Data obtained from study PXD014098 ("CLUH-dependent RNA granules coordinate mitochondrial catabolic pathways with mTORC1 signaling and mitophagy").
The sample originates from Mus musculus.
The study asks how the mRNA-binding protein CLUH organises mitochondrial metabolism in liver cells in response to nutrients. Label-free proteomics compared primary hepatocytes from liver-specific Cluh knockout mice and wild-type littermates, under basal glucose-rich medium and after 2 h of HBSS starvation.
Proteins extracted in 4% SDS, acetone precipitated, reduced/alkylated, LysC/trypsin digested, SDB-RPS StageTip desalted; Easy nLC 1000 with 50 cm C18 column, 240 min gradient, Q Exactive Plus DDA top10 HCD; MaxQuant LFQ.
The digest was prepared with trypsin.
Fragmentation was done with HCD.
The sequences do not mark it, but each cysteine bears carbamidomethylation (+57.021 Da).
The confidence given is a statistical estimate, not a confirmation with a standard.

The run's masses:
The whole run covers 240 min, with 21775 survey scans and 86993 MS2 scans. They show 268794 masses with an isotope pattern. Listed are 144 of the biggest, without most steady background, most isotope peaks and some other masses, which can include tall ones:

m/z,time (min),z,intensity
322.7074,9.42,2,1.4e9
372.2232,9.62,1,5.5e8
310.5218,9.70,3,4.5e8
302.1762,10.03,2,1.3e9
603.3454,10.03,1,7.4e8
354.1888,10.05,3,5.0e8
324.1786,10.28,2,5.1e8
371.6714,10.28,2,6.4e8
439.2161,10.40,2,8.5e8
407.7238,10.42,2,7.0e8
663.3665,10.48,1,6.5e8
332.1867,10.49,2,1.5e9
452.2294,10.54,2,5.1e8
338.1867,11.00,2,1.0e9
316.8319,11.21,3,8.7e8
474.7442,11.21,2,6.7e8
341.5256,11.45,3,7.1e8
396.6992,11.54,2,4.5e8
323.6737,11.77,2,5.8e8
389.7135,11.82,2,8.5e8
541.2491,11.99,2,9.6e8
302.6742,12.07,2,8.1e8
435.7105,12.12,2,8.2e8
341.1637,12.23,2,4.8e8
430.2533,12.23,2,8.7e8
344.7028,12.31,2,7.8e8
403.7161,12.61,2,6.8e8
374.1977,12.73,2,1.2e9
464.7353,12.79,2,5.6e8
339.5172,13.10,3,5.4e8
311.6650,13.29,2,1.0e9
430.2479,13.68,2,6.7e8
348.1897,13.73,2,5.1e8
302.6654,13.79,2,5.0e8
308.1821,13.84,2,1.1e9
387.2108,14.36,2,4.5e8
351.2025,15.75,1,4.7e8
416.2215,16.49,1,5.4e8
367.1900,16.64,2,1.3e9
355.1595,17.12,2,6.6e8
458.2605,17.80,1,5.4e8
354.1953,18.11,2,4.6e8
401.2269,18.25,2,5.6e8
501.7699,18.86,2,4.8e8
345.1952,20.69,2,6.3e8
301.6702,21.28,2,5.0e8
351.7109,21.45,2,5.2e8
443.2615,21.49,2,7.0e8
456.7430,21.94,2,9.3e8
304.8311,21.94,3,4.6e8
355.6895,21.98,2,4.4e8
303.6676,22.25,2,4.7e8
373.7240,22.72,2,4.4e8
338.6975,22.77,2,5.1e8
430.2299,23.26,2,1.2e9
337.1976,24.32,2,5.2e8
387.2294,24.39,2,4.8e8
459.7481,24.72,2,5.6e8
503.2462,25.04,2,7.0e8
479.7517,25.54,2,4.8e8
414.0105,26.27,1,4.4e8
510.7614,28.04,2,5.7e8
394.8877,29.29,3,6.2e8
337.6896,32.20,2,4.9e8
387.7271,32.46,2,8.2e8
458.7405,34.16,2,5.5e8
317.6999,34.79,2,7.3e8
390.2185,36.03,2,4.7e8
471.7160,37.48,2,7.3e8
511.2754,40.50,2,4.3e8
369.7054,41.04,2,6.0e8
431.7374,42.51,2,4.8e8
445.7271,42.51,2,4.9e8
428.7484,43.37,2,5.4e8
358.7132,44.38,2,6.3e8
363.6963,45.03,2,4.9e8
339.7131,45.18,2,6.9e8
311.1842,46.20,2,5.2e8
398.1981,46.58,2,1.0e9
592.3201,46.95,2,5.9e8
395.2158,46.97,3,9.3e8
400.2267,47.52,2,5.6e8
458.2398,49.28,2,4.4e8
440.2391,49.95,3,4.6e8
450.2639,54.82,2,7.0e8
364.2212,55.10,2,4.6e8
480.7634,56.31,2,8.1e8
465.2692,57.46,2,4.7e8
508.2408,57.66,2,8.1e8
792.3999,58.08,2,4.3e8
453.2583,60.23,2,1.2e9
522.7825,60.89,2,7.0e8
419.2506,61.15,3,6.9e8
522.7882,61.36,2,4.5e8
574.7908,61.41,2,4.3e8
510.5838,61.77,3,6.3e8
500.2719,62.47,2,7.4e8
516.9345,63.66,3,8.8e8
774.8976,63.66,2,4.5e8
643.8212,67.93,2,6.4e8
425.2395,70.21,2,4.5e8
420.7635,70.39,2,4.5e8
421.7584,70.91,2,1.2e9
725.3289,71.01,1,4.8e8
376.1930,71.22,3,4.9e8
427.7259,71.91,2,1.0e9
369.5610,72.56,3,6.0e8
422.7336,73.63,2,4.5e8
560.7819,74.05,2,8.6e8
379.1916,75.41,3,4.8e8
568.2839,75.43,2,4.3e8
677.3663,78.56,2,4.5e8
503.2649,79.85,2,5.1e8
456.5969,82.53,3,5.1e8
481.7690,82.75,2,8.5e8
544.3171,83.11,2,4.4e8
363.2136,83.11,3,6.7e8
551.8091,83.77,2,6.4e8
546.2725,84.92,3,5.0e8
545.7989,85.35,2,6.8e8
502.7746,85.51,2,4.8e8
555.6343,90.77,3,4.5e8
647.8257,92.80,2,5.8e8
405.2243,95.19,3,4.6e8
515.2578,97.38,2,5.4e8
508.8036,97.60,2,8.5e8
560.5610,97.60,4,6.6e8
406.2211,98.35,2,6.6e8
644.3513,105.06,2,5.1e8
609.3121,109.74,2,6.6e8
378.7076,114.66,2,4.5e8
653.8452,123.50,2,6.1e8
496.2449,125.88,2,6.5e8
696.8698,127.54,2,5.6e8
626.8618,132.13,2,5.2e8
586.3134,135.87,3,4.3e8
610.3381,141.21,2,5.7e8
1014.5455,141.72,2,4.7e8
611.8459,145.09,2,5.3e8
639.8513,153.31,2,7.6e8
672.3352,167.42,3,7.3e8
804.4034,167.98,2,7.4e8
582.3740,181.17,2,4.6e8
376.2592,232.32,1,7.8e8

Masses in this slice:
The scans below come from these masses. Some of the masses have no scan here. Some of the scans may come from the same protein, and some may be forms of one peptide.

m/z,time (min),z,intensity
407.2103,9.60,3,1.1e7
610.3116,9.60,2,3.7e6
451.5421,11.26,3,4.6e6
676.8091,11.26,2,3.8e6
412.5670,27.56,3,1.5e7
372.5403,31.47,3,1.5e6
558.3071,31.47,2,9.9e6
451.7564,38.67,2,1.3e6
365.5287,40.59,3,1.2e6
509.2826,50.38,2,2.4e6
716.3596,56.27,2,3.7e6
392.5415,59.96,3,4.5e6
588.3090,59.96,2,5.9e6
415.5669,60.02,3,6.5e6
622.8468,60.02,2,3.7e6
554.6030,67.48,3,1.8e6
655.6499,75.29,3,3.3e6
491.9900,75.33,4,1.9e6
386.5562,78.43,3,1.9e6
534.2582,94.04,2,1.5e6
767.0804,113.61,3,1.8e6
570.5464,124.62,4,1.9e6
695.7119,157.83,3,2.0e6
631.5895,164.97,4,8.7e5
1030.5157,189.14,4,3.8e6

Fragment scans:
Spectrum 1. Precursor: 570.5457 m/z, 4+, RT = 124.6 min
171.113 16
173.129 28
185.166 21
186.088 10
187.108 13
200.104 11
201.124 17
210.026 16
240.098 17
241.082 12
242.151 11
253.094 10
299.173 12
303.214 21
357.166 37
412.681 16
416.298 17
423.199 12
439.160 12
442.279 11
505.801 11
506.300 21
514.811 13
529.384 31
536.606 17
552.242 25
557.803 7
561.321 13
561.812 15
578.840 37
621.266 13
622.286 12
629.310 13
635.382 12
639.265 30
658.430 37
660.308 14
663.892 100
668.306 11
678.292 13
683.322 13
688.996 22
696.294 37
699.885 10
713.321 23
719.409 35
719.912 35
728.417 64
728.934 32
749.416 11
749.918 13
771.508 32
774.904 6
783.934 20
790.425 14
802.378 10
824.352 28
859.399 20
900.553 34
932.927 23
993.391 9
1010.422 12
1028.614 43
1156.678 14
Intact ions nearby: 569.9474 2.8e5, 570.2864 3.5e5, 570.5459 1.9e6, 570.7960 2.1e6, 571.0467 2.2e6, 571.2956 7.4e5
Call: LGHDESGQEGLQQELELLRK
Certainty: high, 99%
From: Golgb1 protein (Golgb1, B2RWW2)
Peak annotations: 303.21 = y2, 416.30 = y3, 529.38 = y4, 658.43 = y5, 771.51 = y6, 900.55 = y7, 1028.61 = y8, 514.81 = y8 2+, 1156.68 = y9, 578.84 = y9 2+, 635.38 = y10 2+, 663.89 = y11 2+, 728.42 = y12 2+, 171.11 = b2, 423.20 = b4, 552.24 = b5, 696.29 = b7, 824.35 = b8, 412.68 = b8 2+, 1010.42 = b10, 505.80 = y8-H2O 2+, 506.30 = y8-NH3 2+, 719.41 = y12-H2O 2+, 783.93 = y13-NH3 2+, 621.27 = b6-H2O, 678.29 = b7-H2O, 993.39 = b10-NH3, 802.38 = b15-H2O 2+, 668.31 = a7, 186.09 = int GQ, 242.15 = int LQ, 253.09 = int HD, 299.17 = int GLQ, 439.16 = int GHDE, 719.91 = y12-H2O 2+ isotope

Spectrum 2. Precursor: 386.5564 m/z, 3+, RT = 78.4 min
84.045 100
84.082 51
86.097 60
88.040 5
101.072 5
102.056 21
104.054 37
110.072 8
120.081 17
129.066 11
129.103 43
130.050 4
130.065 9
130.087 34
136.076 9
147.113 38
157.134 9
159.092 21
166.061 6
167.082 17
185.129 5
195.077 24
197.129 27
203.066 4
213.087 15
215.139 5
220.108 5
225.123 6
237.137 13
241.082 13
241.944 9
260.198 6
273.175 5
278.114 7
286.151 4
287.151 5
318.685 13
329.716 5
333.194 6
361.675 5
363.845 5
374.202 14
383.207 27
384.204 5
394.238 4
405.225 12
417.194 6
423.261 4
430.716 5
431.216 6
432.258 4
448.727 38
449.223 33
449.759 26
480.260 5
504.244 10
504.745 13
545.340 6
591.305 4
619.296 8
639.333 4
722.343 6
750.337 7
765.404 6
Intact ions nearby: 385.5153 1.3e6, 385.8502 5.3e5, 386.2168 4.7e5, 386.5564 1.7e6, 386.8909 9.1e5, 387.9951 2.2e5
Call: ELQELLREK
Certainty: high, 99%
From: Golgb1 protein (Golgb1, B2RWW2)
Peak annotations: 147.11 = y1, 432.26 = y3, 545.34 = y4, 273.18 = y4 2+, 329.72 = y5 2+, 394.24 = y6 2+, 129.10 = y1-H2O, 130.09 = y1-NH3, 449.76 = y7-NH3 2+, 225.12 = b2-H2O, 102.06 = a1, 215.14 = a2, 84.05 = imm. E-H2O, 84.08 = imm. K-NH3, 86.10 = imm. L/I, 101.07 = imm. Q

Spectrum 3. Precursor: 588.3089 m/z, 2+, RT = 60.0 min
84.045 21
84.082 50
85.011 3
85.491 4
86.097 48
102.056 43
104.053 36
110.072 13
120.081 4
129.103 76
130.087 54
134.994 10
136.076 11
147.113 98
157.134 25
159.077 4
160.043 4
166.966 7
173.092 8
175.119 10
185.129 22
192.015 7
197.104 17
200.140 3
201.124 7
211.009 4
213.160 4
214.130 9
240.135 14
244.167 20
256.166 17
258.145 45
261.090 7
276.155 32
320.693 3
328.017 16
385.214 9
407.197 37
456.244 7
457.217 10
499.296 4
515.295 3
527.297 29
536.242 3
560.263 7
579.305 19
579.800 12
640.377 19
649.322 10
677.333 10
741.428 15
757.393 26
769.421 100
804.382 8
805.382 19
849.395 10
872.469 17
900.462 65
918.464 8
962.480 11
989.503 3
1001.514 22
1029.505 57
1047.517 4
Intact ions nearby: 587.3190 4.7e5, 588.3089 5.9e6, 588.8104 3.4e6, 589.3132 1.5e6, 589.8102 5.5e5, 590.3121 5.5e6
Call: GRIAELEMEK
Certainty: high, 99%
From: Golgb1 protein (Golgb1, B2RWW2)
Peak annotations: 147.11 = y1, 276.16 = y2, 407.20 = y3, 536.24 = y4, 649.32 = y5, 849.40 = y7, 962.48 = y8, 214.13 = b2, 527.30 = b5, 640.38 = b6, 320.69 = b6 2+, 769.42 = b7, 385.21 = b7 2+, 900.46 = b8, 1029.51 = b9, 129.10 = y1-H2O, 130.09 = y1-NH3, 258.15 = y2-H2O, 197.10 = b2-NH3, 499.30 = a5, 741.43 = a7, 872.47 = a8, 1001.51 = a9, 579.31 = precursor-H2O 2+, 579.80 = precursor-NH3 2+, 157.13 = int IA-CO, 185.13 = int IA, 261.09 = int EM, 84.05 = imm. E-H2O, 84.08 = imm. K-NH3, 86.10 = imm. L/I, 102.06 = imm. E, 104.05 = imm. M

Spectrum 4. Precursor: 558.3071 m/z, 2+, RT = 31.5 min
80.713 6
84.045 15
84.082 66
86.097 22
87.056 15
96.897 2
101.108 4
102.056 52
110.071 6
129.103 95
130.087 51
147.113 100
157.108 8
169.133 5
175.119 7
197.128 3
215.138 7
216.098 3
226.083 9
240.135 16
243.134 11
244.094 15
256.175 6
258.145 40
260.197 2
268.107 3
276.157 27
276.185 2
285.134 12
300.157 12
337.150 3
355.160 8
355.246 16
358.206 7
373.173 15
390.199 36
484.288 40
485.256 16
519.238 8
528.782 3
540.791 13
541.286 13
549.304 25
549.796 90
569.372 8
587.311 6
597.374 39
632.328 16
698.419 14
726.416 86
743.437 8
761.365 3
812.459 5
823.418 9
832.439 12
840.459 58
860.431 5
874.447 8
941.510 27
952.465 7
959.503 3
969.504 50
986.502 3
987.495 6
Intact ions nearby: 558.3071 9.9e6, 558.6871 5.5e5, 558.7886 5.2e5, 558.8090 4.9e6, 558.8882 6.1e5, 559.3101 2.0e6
Call: RVVELENEK
Certainty: high, 99%
From: Golgb1 protein (Golgb1, B2RWW2)
Peak annotations: 147.11 = y1, 276.16 = y2, 390.20 = y3, 519.24 = y4, 632.33 = y5, 761.37 = y6, 860.43 = y7, 959.50 = y8, 256.18 = b2, 355.25 = b3, 484.29 = b4, 597.37 = b5, 726.42 = b6, 840.46 = b7, 969.50 = b8, 485.26 = b8 2+, 129.10 = y1-H2O, 130.09 = y1-NH3, 258.15 = y2-H2O, 373.17 = y3-NH3, 941.51 = y8-H2O, 952.47 = b8-NH3, 698.42 = a6, 812.46 = a7, 549.30 = precursor-H2O 2+, 549.80 = precursor-NH3 2+, 215.14 = int EL-CO, 216.10 = int EN-CO, 226.08 = int EN-H2O, 243.13 = int EL, 244.09 = int EN, 84.05 = imm. E-H2O, 84.08 = imm. K-NH3, 86.10 = imm. L/I, 87.06 = imm. N, 101.11 = imm. K, 102.06 = imm. E

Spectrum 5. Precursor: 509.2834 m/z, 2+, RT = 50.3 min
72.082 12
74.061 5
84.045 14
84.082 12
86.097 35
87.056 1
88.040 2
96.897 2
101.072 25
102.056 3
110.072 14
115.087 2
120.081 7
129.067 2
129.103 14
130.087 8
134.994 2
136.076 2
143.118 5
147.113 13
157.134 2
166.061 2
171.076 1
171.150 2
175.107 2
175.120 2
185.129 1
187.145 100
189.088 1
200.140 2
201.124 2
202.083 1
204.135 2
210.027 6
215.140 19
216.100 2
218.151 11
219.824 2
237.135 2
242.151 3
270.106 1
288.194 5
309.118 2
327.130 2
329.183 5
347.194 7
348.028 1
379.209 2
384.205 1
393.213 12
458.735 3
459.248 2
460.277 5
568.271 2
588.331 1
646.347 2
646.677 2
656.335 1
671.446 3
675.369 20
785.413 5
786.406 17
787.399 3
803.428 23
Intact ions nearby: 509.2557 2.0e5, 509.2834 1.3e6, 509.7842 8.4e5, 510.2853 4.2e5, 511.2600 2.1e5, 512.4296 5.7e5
Call: TLQSQLEAK
Certainty: high, 99%
From: Golgb1 protein (Golgb1, B2RWW2)
Peak annotations: 147.11 = y1, 218.15 = y2, 347.19 = y3, 460.28 = y4, 588.33 = y5, 675.37 = y6, 803.43 = y7, 215.14 = b2, 129.10 = y1-H2O, 130.09 = y1-NH3, 200.14 = y2-H2O, 201.12 = y2-NH3, 329.18 = y3-H2O, 785.41 = y7-H2O, 786.41 = y7-NH3, 393.21 = y7-H2O 2+, 74.06 = a1, 187.15 = a2, 216.10 = int QS, 242.15 = int LQ, 84.05 = imm. E-H2O, 84.08 = imm. K-NH3, 86.10 = imm. L/I, 101.07 = imm. Q, 102.06 = imm. E

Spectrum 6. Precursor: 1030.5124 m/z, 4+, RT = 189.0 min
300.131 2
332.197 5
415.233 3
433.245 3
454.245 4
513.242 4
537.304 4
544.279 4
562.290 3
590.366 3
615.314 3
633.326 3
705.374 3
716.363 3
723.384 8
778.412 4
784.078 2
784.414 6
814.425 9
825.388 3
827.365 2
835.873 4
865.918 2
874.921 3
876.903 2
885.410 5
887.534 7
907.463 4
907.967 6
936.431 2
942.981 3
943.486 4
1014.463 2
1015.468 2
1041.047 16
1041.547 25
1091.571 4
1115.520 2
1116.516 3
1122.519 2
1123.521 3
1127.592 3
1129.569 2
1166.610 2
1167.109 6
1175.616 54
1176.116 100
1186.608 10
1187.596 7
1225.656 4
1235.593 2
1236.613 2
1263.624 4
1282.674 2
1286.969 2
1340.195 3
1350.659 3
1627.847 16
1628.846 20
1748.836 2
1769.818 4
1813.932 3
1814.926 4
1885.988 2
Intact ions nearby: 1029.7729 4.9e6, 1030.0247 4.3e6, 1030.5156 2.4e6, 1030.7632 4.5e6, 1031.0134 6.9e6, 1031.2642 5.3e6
Call: unidentified

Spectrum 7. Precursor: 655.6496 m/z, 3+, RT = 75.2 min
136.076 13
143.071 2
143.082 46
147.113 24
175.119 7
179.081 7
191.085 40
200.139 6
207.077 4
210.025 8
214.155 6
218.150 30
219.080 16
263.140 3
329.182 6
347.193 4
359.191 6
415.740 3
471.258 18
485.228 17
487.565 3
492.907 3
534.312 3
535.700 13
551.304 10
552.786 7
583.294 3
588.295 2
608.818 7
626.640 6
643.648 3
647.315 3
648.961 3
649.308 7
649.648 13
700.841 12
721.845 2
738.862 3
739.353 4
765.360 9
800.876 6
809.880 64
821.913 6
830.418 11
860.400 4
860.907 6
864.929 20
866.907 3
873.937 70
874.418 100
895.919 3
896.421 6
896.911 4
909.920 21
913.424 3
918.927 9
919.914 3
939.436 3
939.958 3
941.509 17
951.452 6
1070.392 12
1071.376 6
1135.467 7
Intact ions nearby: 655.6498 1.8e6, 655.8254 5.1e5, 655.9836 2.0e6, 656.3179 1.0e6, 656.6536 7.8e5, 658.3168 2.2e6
Call: SMSSLQDDRDRVIDEAK
Certainty: high, 99%
From: Golgb1 protein (Golgb1, B2RWW2)
Peak annotations: 147.11 = y1, 218.15 = y2, 347.19 = y3, 415.74 = y7 2+, 551.30 = y9 2+, 608.82 = y10 2+, 830.42 = y14 2+, 873.94 = y15 2+, 626.64 = y16 3+, 219.08 = b2, 1135.47 = b10, 809.88 = b14 2+, 909.92 = b16 2+, 200.14 = y2-H2O, 329.18 = y3-H2O, 721.85 = y12-NH3 2+, 821.91 = y14-NH3 2+, 864.93 = y15-H2O 2+, 800.88 = b14-H2O 2+, 191.09 = a2, 649.65 = precursor-H2O 3+

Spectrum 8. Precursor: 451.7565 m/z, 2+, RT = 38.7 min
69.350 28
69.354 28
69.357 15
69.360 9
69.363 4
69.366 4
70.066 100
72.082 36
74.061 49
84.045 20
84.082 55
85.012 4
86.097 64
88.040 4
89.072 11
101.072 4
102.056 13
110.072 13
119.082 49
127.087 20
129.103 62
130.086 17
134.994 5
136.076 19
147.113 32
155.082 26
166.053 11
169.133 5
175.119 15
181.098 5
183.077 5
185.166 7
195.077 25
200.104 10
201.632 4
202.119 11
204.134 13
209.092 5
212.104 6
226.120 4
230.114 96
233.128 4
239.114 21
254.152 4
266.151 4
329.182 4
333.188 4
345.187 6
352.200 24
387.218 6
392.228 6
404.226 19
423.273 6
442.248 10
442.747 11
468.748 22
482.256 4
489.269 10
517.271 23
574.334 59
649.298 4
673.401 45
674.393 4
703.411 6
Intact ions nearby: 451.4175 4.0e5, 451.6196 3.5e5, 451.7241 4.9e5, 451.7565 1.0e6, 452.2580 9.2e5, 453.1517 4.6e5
Call: TQVGLATGR
Certainty: high, 98%
From: DDB1- and CUL4-associated factor 11 (Dcaf11, Q91VU6)
Peak annotations: 175.12 = y1, 333.19 = y3, 404.23 = y4, 574.33 = y6, 673.40 = y7, 230.11 = b2, 329.18 = b3, 392.23 = y8-H2O 2+, 212.10 = b2-H2O, 74.06 = a1, 202.12 = a2, 72.08 = imm. V, 84.05 = imm. Q-NH3, 86.10 = imm. L/I, 101.07 = imm. Q

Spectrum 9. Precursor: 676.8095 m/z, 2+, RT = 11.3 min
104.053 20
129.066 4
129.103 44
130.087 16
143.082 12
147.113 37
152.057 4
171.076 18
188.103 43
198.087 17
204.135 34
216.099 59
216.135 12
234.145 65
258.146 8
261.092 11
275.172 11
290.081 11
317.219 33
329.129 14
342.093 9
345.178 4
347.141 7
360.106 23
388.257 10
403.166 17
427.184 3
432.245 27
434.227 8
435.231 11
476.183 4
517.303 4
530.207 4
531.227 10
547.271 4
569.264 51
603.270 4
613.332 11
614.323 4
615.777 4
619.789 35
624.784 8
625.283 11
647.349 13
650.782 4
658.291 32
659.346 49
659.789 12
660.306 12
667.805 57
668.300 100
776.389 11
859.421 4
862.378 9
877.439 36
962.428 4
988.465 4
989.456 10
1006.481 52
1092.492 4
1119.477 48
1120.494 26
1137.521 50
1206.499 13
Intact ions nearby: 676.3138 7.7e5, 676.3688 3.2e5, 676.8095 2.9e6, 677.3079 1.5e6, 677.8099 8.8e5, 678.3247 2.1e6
Call: NTMETERQESK
Certainty: high, 99%
From: Golgb1 protein (Golgb1, B2RWW2)
Peak annotations: 147.11 = y1, 234.15 = y2, 647.35 = y5, 776.39 = y6, 877.44 = y7, 1006.48 = y8, 1137.52 = y9, 569.26 = y9 2+, 619.79 = y10 2+, 216.10 = b2, 347.14 = b3, 476.18 = b4, 862.38 = b7, 1119.48 = b9, 1206.50 = b10, 129.10 = y1-H2O, 130.09 = y1-NH3, 216.14 = y2-H2O, 345.18 = y3-H2O, 859.42 = y7-H2O, 988.47 = y8-H2O, 989.46 = y8-NH3, 1120.49 = y9-NH3, 198.09 = b2-H2O, 329.13 = b3-H2O, 188.10 = a2, 667.81 = precursor-H2O 2+, 668.30 = precursor-NH3 2+, 261.09 = int ME, 104.05 = imm. M

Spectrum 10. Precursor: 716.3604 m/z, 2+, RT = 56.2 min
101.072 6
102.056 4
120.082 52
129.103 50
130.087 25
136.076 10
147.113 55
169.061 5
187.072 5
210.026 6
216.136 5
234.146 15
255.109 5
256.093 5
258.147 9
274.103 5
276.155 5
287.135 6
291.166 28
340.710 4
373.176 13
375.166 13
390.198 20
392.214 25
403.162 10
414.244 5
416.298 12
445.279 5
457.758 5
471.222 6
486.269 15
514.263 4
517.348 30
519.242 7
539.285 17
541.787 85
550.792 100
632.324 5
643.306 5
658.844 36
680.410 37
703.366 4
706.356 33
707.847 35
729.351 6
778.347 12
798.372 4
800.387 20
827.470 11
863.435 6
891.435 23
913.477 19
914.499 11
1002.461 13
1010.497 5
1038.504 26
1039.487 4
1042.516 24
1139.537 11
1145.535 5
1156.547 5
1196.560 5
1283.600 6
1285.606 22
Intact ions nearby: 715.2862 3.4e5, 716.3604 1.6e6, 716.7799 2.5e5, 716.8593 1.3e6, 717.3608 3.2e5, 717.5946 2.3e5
Call: DRELSQALENEK
Certainty: high, 99%
From: Golgb1 protein (Golgb1, B2RWW2)
Peak annotations: 147.11 = y1, 276.16 = y2, 390.20 = y3, 519.24 = y4, 632.32 = y5, 703.37 = y6, 658.84 = y11 2+, 514.26 = b4, 729.35 = b6, 800.39 = b7, 913.48 = b8, 1042.52 = b9, 1156.55 = b10, 1285.61 = b11, 643.31 = b11 2+, 129.10 = y1-H2O, 130.09 = y1-NH3, 258.15 = y2-H2O, 255.11 = b2-NH3, 1139.54 = b10-NH3, 486.27 = a4, 707.85 = precursor-NH3 2+, 287.14 = int SQA, 101.07 = imm. Q, 102.06 = imm. E
Further peaks fit a co-eluting peptide: RQYENSIFTGSK, charge 2, m/z 715.36; its peaks: 234.15 = y2, 291.17 = y3, 392.21 = y4, 539.29 = y5, 778.35 = b6, 891.44 = b7, 1038.50 = b8, 1283.60 = b11

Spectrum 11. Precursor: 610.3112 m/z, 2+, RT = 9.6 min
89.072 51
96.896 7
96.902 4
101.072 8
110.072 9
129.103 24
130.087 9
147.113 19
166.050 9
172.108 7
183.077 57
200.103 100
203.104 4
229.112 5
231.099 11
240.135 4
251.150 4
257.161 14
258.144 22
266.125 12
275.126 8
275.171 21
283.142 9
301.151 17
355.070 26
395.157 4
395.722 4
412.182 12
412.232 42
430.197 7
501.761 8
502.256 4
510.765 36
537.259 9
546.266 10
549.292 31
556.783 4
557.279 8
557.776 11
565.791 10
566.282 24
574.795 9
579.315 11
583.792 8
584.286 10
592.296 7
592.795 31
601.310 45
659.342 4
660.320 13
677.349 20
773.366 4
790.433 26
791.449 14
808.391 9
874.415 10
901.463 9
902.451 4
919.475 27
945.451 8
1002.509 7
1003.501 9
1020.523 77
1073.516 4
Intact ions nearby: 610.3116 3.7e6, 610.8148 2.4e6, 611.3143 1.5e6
Call: AQTELQHHQK
Certainty: high, 99%
From: Golgb1 protein (Golgb1, B2RWW2)
Peak annotations: 147.11 = y1, 275.17 = y2, 412.23 = y3, 549.29 = y4, 677.35 = y5, 790.43 = y6, 395.72 = y6 2+, 919.48 = y7, 1020.52 = y8, 510.77 = y8 2+, 574.80 = y9 2+, 200.10 = b2, 301.15 = b3, 430.20 = b4, 808.39 = b7, 945.45 = b8, 1073.52 = b9, 537.26 = b9 2+, 129.10 = y1-H2O, 130.09 = y1-NH3, 257.16 = y2-H2O, 258.14 = y2-NH3, 660.32 = y5-NH3, 901.46 = y7-H2O, 902.45 = y7-NH3, 1002.51 = y8-H2O, 1003.50 = y8-NH3, 501.76 = y8-H2O 2+, 502.26 = y8-NH3 2+, 565.79 = y9-H2O 2+, 566.28 = y9-NH3 2+, 183.08 = b2-NH3, 283.14 = b3-H2O, 412.18 = b4-H2O, 172.11 = a2, 601.31 = precursor-H2O 2+, 203.10 = int TE-CO, 231.10 = int TE, 266.13 = int QH, 275.13 = int HH, 101.07 = imm. Q, 110.07 = imm. H

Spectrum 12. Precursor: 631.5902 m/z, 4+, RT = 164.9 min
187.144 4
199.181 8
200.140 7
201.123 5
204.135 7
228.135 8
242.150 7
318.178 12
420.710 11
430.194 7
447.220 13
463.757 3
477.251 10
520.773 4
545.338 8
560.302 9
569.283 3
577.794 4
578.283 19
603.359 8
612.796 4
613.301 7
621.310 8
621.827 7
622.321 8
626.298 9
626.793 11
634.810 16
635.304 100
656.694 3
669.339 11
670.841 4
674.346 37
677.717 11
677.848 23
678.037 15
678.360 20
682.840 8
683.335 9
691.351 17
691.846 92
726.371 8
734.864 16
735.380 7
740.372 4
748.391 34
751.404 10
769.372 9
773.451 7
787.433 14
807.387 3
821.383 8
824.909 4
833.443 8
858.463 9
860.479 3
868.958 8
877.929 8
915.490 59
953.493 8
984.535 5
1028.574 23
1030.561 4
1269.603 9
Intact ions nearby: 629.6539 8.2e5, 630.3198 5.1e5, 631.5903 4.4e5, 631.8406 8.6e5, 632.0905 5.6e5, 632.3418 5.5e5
Call: unassigned

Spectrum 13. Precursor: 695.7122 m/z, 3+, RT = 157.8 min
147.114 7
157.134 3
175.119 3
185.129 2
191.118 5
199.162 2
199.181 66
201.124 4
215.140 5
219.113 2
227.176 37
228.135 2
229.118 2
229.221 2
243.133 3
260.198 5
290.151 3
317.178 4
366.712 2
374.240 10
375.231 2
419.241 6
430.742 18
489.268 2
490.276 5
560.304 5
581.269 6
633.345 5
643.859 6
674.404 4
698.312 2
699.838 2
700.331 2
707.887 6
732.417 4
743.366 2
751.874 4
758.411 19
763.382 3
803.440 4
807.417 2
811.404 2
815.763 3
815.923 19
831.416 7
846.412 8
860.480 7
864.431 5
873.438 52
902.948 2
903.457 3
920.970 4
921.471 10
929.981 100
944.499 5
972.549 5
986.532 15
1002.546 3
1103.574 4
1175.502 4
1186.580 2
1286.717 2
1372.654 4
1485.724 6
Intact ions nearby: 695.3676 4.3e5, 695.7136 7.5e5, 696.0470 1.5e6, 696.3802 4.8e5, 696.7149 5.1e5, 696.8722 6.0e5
Call: ILLDDTQSEAARVLADNLK
Certainty: high, 99%
From: Golgb1 protein (Golgb1, B2RWW2)
Peak annotations: 147.11 = y1, 260.20 = y2, 374.24 = y3, 489.27 = y4, 560.30 = y5, 1286.72 = y12, 643.86 = y12 2+, 707.89 = y13 2+, 758.41 = y14 2+, 815.92 = y15 2+, 873.44 = y16 2+, 929.98 = y17 2+, 986.53 = y18 2+, 227.18 = b2, 807.42 = y15-NH3 2+, 864.43 = y16-H2O 2+, 920.97 = y17-H2O 2+, 921.47 = y17-NH3 2+, 199.18 = a2, 157.13 = int LA-CO, 185.13 = int LA, 201.12 = int LD-CO, 228.14 = int NL, 229.12 = int LD

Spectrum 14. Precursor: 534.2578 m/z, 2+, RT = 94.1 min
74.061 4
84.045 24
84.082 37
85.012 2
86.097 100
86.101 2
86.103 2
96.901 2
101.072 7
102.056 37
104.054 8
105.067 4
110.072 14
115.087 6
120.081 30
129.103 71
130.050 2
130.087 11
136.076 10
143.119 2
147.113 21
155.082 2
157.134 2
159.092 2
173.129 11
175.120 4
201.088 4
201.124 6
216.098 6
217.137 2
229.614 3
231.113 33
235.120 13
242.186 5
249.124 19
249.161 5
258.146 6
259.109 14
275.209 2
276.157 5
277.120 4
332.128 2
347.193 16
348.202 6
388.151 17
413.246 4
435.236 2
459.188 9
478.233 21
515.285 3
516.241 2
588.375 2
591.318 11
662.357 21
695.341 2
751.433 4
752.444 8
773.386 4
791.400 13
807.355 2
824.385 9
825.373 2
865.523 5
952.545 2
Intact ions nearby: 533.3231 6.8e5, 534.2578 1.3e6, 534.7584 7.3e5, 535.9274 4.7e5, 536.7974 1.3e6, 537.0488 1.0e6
Call: EFEALMAEK
Certainty: high, 99%
From: Golgb1 protein (Golgb1, B2RWW2)
Peak annotations: 147.11 = y1, 276.16 = y2, 347.19 = y3, 478.23 = y4, 591.32 = y5, 662.36 = y6, 791.40 = y7, 277.12 = b2, 129.10 = y1-H2O, 130.09 = y1-NH3, 258.15 = y2-H2O, 773.39 = y7-H2O, 259.11 = b2-H2O, 388.15 = b3-H2O, 459.19 = b4-H2O, 102.06 = a1, 249.12 = a2, 201.09 = int EA, 332.13 = int MAE, 84.05 = imm. E-H2O, 84.08 = imm. K-NH3, 86.10 = imm. L/I, 104.05 = imm. M, 120.08 = imm. F

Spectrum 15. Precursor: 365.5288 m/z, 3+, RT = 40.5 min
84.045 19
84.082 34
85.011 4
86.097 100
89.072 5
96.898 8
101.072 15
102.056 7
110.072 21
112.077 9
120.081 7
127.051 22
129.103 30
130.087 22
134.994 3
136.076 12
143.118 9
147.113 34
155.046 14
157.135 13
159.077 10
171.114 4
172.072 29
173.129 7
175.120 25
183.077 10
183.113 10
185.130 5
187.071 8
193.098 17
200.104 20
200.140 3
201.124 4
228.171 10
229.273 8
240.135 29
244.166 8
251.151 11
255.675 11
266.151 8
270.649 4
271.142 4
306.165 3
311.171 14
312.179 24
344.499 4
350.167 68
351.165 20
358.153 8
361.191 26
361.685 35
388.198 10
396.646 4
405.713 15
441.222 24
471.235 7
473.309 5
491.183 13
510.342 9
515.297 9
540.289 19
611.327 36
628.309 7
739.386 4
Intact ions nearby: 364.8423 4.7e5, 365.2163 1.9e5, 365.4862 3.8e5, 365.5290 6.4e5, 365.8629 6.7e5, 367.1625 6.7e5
Call: GNLAQAVEHR
Certainty: high, 99%
From: Golgb1 protein (Golgb1, B2RWW2)
Peak annotations: 175.12 = y1, 312.18 = y2, 441.22 = y3, 540.29 = y4, 270.65 = y4 2+, 611.33 = y5, 306.17 = y5 2+, 739.39 = y6, 405.71 = y7 2+, 172.07 = b2, 361.19 = y6-H2O 2+, 361.69 = y6-NH3 2+, 155.05 = b2-NH3, 271.14 = int AQA, 84.05 = imm. E-H2O, 86.10 = imm. L/I, 101.07 = imm. Q, 102.06 = imm. E, 110.07 = imm. H

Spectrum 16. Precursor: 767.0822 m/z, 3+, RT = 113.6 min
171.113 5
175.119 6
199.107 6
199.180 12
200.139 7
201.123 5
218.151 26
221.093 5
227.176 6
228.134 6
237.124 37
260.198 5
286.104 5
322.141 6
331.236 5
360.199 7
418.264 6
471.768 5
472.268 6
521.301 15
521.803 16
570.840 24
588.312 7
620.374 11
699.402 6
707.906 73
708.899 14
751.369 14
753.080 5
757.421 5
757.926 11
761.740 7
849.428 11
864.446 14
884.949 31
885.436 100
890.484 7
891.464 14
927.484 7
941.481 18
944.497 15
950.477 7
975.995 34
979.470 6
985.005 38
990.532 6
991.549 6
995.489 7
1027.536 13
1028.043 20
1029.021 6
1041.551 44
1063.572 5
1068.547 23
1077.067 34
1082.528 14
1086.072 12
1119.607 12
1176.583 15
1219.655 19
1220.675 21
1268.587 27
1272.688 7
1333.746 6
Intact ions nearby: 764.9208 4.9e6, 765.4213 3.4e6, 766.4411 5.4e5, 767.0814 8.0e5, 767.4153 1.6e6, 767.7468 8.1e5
Call: LLEEERDQRLTAENALSLAK
Certainty: fairly high, 90%
From: Golgb1 protein (Golgb1, B2RWW2)
Peak annotations: 218.15 = y2, 331.24 = y3, 418.26 = y4, 707.91 = y13 2+, 227.18 = b2, 885.44 = b7, 849.43 = b14 2+, 884.95 = b15 2+, 941.48 = b16 2+, 985.01 = b17 2+, 1041.55 = b18 2+, 1077.07 = b19 2+, 200.14 = y2-H2O, 201.12 = y2-NH3, 699.40 = y7-NH3, 995.49 = b8-H2O, 976.00 = b17-H2O 2+, 1068.55 = b19-NH3 2+, 199.18 = a2

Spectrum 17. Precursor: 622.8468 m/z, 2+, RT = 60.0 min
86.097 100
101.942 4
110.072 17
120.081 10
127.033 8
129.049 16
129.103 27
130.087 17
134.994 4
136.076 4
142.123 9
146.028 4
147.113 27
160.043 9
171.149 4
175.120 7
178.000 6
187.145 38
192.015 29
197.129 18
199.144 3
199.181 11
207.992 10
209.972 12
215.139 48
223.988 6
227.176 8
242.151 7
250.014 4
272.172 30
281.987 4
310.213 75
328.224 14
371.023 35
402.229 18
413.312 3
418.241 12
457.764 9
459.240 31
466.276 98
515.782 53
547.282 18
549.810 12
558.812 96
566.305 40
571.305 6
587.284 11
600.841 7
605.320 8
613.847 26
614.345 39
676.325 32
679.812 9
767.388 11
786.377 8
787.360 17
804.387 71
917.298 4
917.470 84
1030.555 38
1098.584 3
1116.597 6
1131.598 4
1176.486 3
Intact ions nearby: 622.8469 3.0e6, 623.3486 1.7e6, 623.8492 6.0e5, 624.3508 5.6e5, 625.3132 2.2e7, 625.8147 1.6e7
Call: LTILQEERDK
Certainty: high, 99%
From: Golgb1 protein (Golgb1, B2RWW2)
Peak annotations: 147.11 = y1, 418.24 = y3, 547.28 = y4, 676.33 = y5, 804.39 = y6, 917.47 = y7, 459.24 = y7 2+, 1030.56 = y8, 515.78 = y8 2+, 1131.60 = y9, 566.31 = y9 2+, 215.14 = b2, 328.22 = b3, 1098.58 = b9, 129.10 = y1-H2O, 130.09 = y1-NH3, 786.38 = y6-H2O, 787.36 = y6-NH3, 197.13 = b2-H2O, 310.21 = b3-H2O, 187.15 = a2, 613.85 = precursor-H2O 2+, 199.18 = int IL-CO, 227.18 = int IL, 242.15 = int LQ, 86.10 = imm. L/I, 614.35 = precursor-H2O 2+ isotope

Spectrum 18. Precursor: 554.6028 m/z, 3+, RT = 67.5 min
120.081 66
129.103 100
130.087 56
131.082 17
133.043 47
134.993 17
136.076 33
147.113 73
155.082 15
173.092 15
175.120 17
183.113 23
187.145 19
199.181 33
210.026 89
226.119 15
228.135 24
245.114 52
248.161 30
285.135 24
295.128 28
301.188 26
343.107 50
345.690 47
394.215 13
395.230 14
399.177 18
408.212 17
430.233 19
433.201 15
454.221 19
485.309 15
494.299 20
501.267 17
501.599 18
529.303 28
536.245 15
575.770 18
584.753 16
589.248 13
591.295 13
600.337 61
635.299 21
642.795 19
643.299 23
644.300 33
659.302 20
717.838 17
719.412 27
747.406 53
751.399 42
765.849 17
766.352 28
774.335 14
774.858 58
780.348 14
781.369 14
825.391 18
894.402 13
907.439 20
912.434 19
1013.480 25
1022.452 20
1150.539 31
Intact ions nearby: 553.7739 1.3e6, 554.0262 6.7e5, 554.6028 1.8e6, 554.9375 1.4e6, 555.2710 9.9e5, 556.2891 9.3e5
Call: INFHHTSSEDVFTK
Certainty: high, 99%
From: FAST kinase domain-containing protein 2, mitochondrial (Fastkd2, Q922E6)
Peak annotations: 147.11 = y1, 248.16 = y2, 395.23 = y3, 494.30 = y4, 912.43 = y8, 1013.48 = y9, 1150.54 = y10, 575.77 = y10 2+, 644.30 = y11 2+, 717.84 = y12 2+, 774.86 = y13 2+, 228.14 = b2, 584.75 = b10 2+, 129.10 = y1-H2O, 130.09 = y1-NH3, 635.30 = y11-H2O 2+, 765.85 = y13-H2O 2+, 766.35 = y13-NH3 2+, 399.18 = int NFH, 120.08 = imm. F
Further peaks fit a co-eluting peptide: EACFAVEGPK, charge 2, m/z 554.26; its peaks: 301.19 = y3, 430.23 = y4, 529.30 = y5, 600.34 = y6, 747.41 = y7, 907.44 = y8

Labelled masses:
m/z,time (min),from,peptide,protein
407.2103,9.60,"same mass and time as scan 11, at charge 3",AQTELQHHQK,Golgb1
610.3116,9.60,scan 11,AQTELQHHQK,Golgb1
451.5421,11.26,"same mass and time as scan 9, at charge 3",NTMETERQESK,Golgb1
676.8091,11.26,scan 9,NTMETERQESK,Golgb1
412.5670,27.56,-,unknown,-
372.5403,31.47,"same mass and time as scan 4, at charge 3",RVVELENEK,Golgb1
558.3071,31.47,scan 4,RVVELENEK,Golgb1
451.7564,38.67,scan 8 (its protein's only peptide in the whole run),TQVGLATGR,Dcaf11 (rests on one peptide)
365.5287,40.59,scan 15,GNLAQAVEHR,Golgb1
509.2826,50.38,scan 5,TLQSQLEAK,Golgb1
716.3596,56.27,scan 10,DRELSQALENEK,Golgb1
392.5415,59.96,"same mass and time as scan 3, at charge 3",GRIAELEMEK,Golgb1
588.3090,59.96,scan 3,GRIAELEMEK,Golgb1
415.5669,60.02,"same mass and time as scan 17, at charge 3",LTILQEERDK,Golgb1
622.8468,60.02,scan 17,LTILQEERDK,Golgb1
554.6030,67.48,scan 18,INFHHTSSEDVFTK,Fastkd2
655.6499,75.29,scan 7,SMSSLQDDRDRVIDEAK,Golgb1
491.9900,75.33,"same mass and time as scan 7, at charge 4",SMSSLQDDRDRVIDEAK,Golgb1
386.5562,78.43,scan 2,ELQELLREK,Golgb1
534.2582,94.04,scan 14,EFEALMAEK,Golgb1
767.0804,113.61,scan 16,LLEEERDQRLTAENALSLAK,Golgb1
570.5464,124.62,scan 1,LGHDESGQEGLQQELELLRK,Golgb1
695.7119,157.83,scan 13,ILLDDTQSEAARVLADNLK,Golgb1
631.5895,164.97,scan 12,unknown,-
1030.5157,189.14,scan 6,unknown,-

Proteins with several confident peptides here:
- Scans 1, 2, 3, 4, 5, 7, 9, 10, 11, 13, 14, 15, 16 and 17: 14 peptides of Golgb1 protein (Golgb1, B2RWW2). These scans cover residues 316-326, 484-492, 836-844, 961-980, 1530-1539, 1729-1737, 1835-1844, 1847-1858, 1997-2005, 2049-2058, 2070-2088, 2181-2197, 2256-2265 and 3135-3154 of its 3238 residues.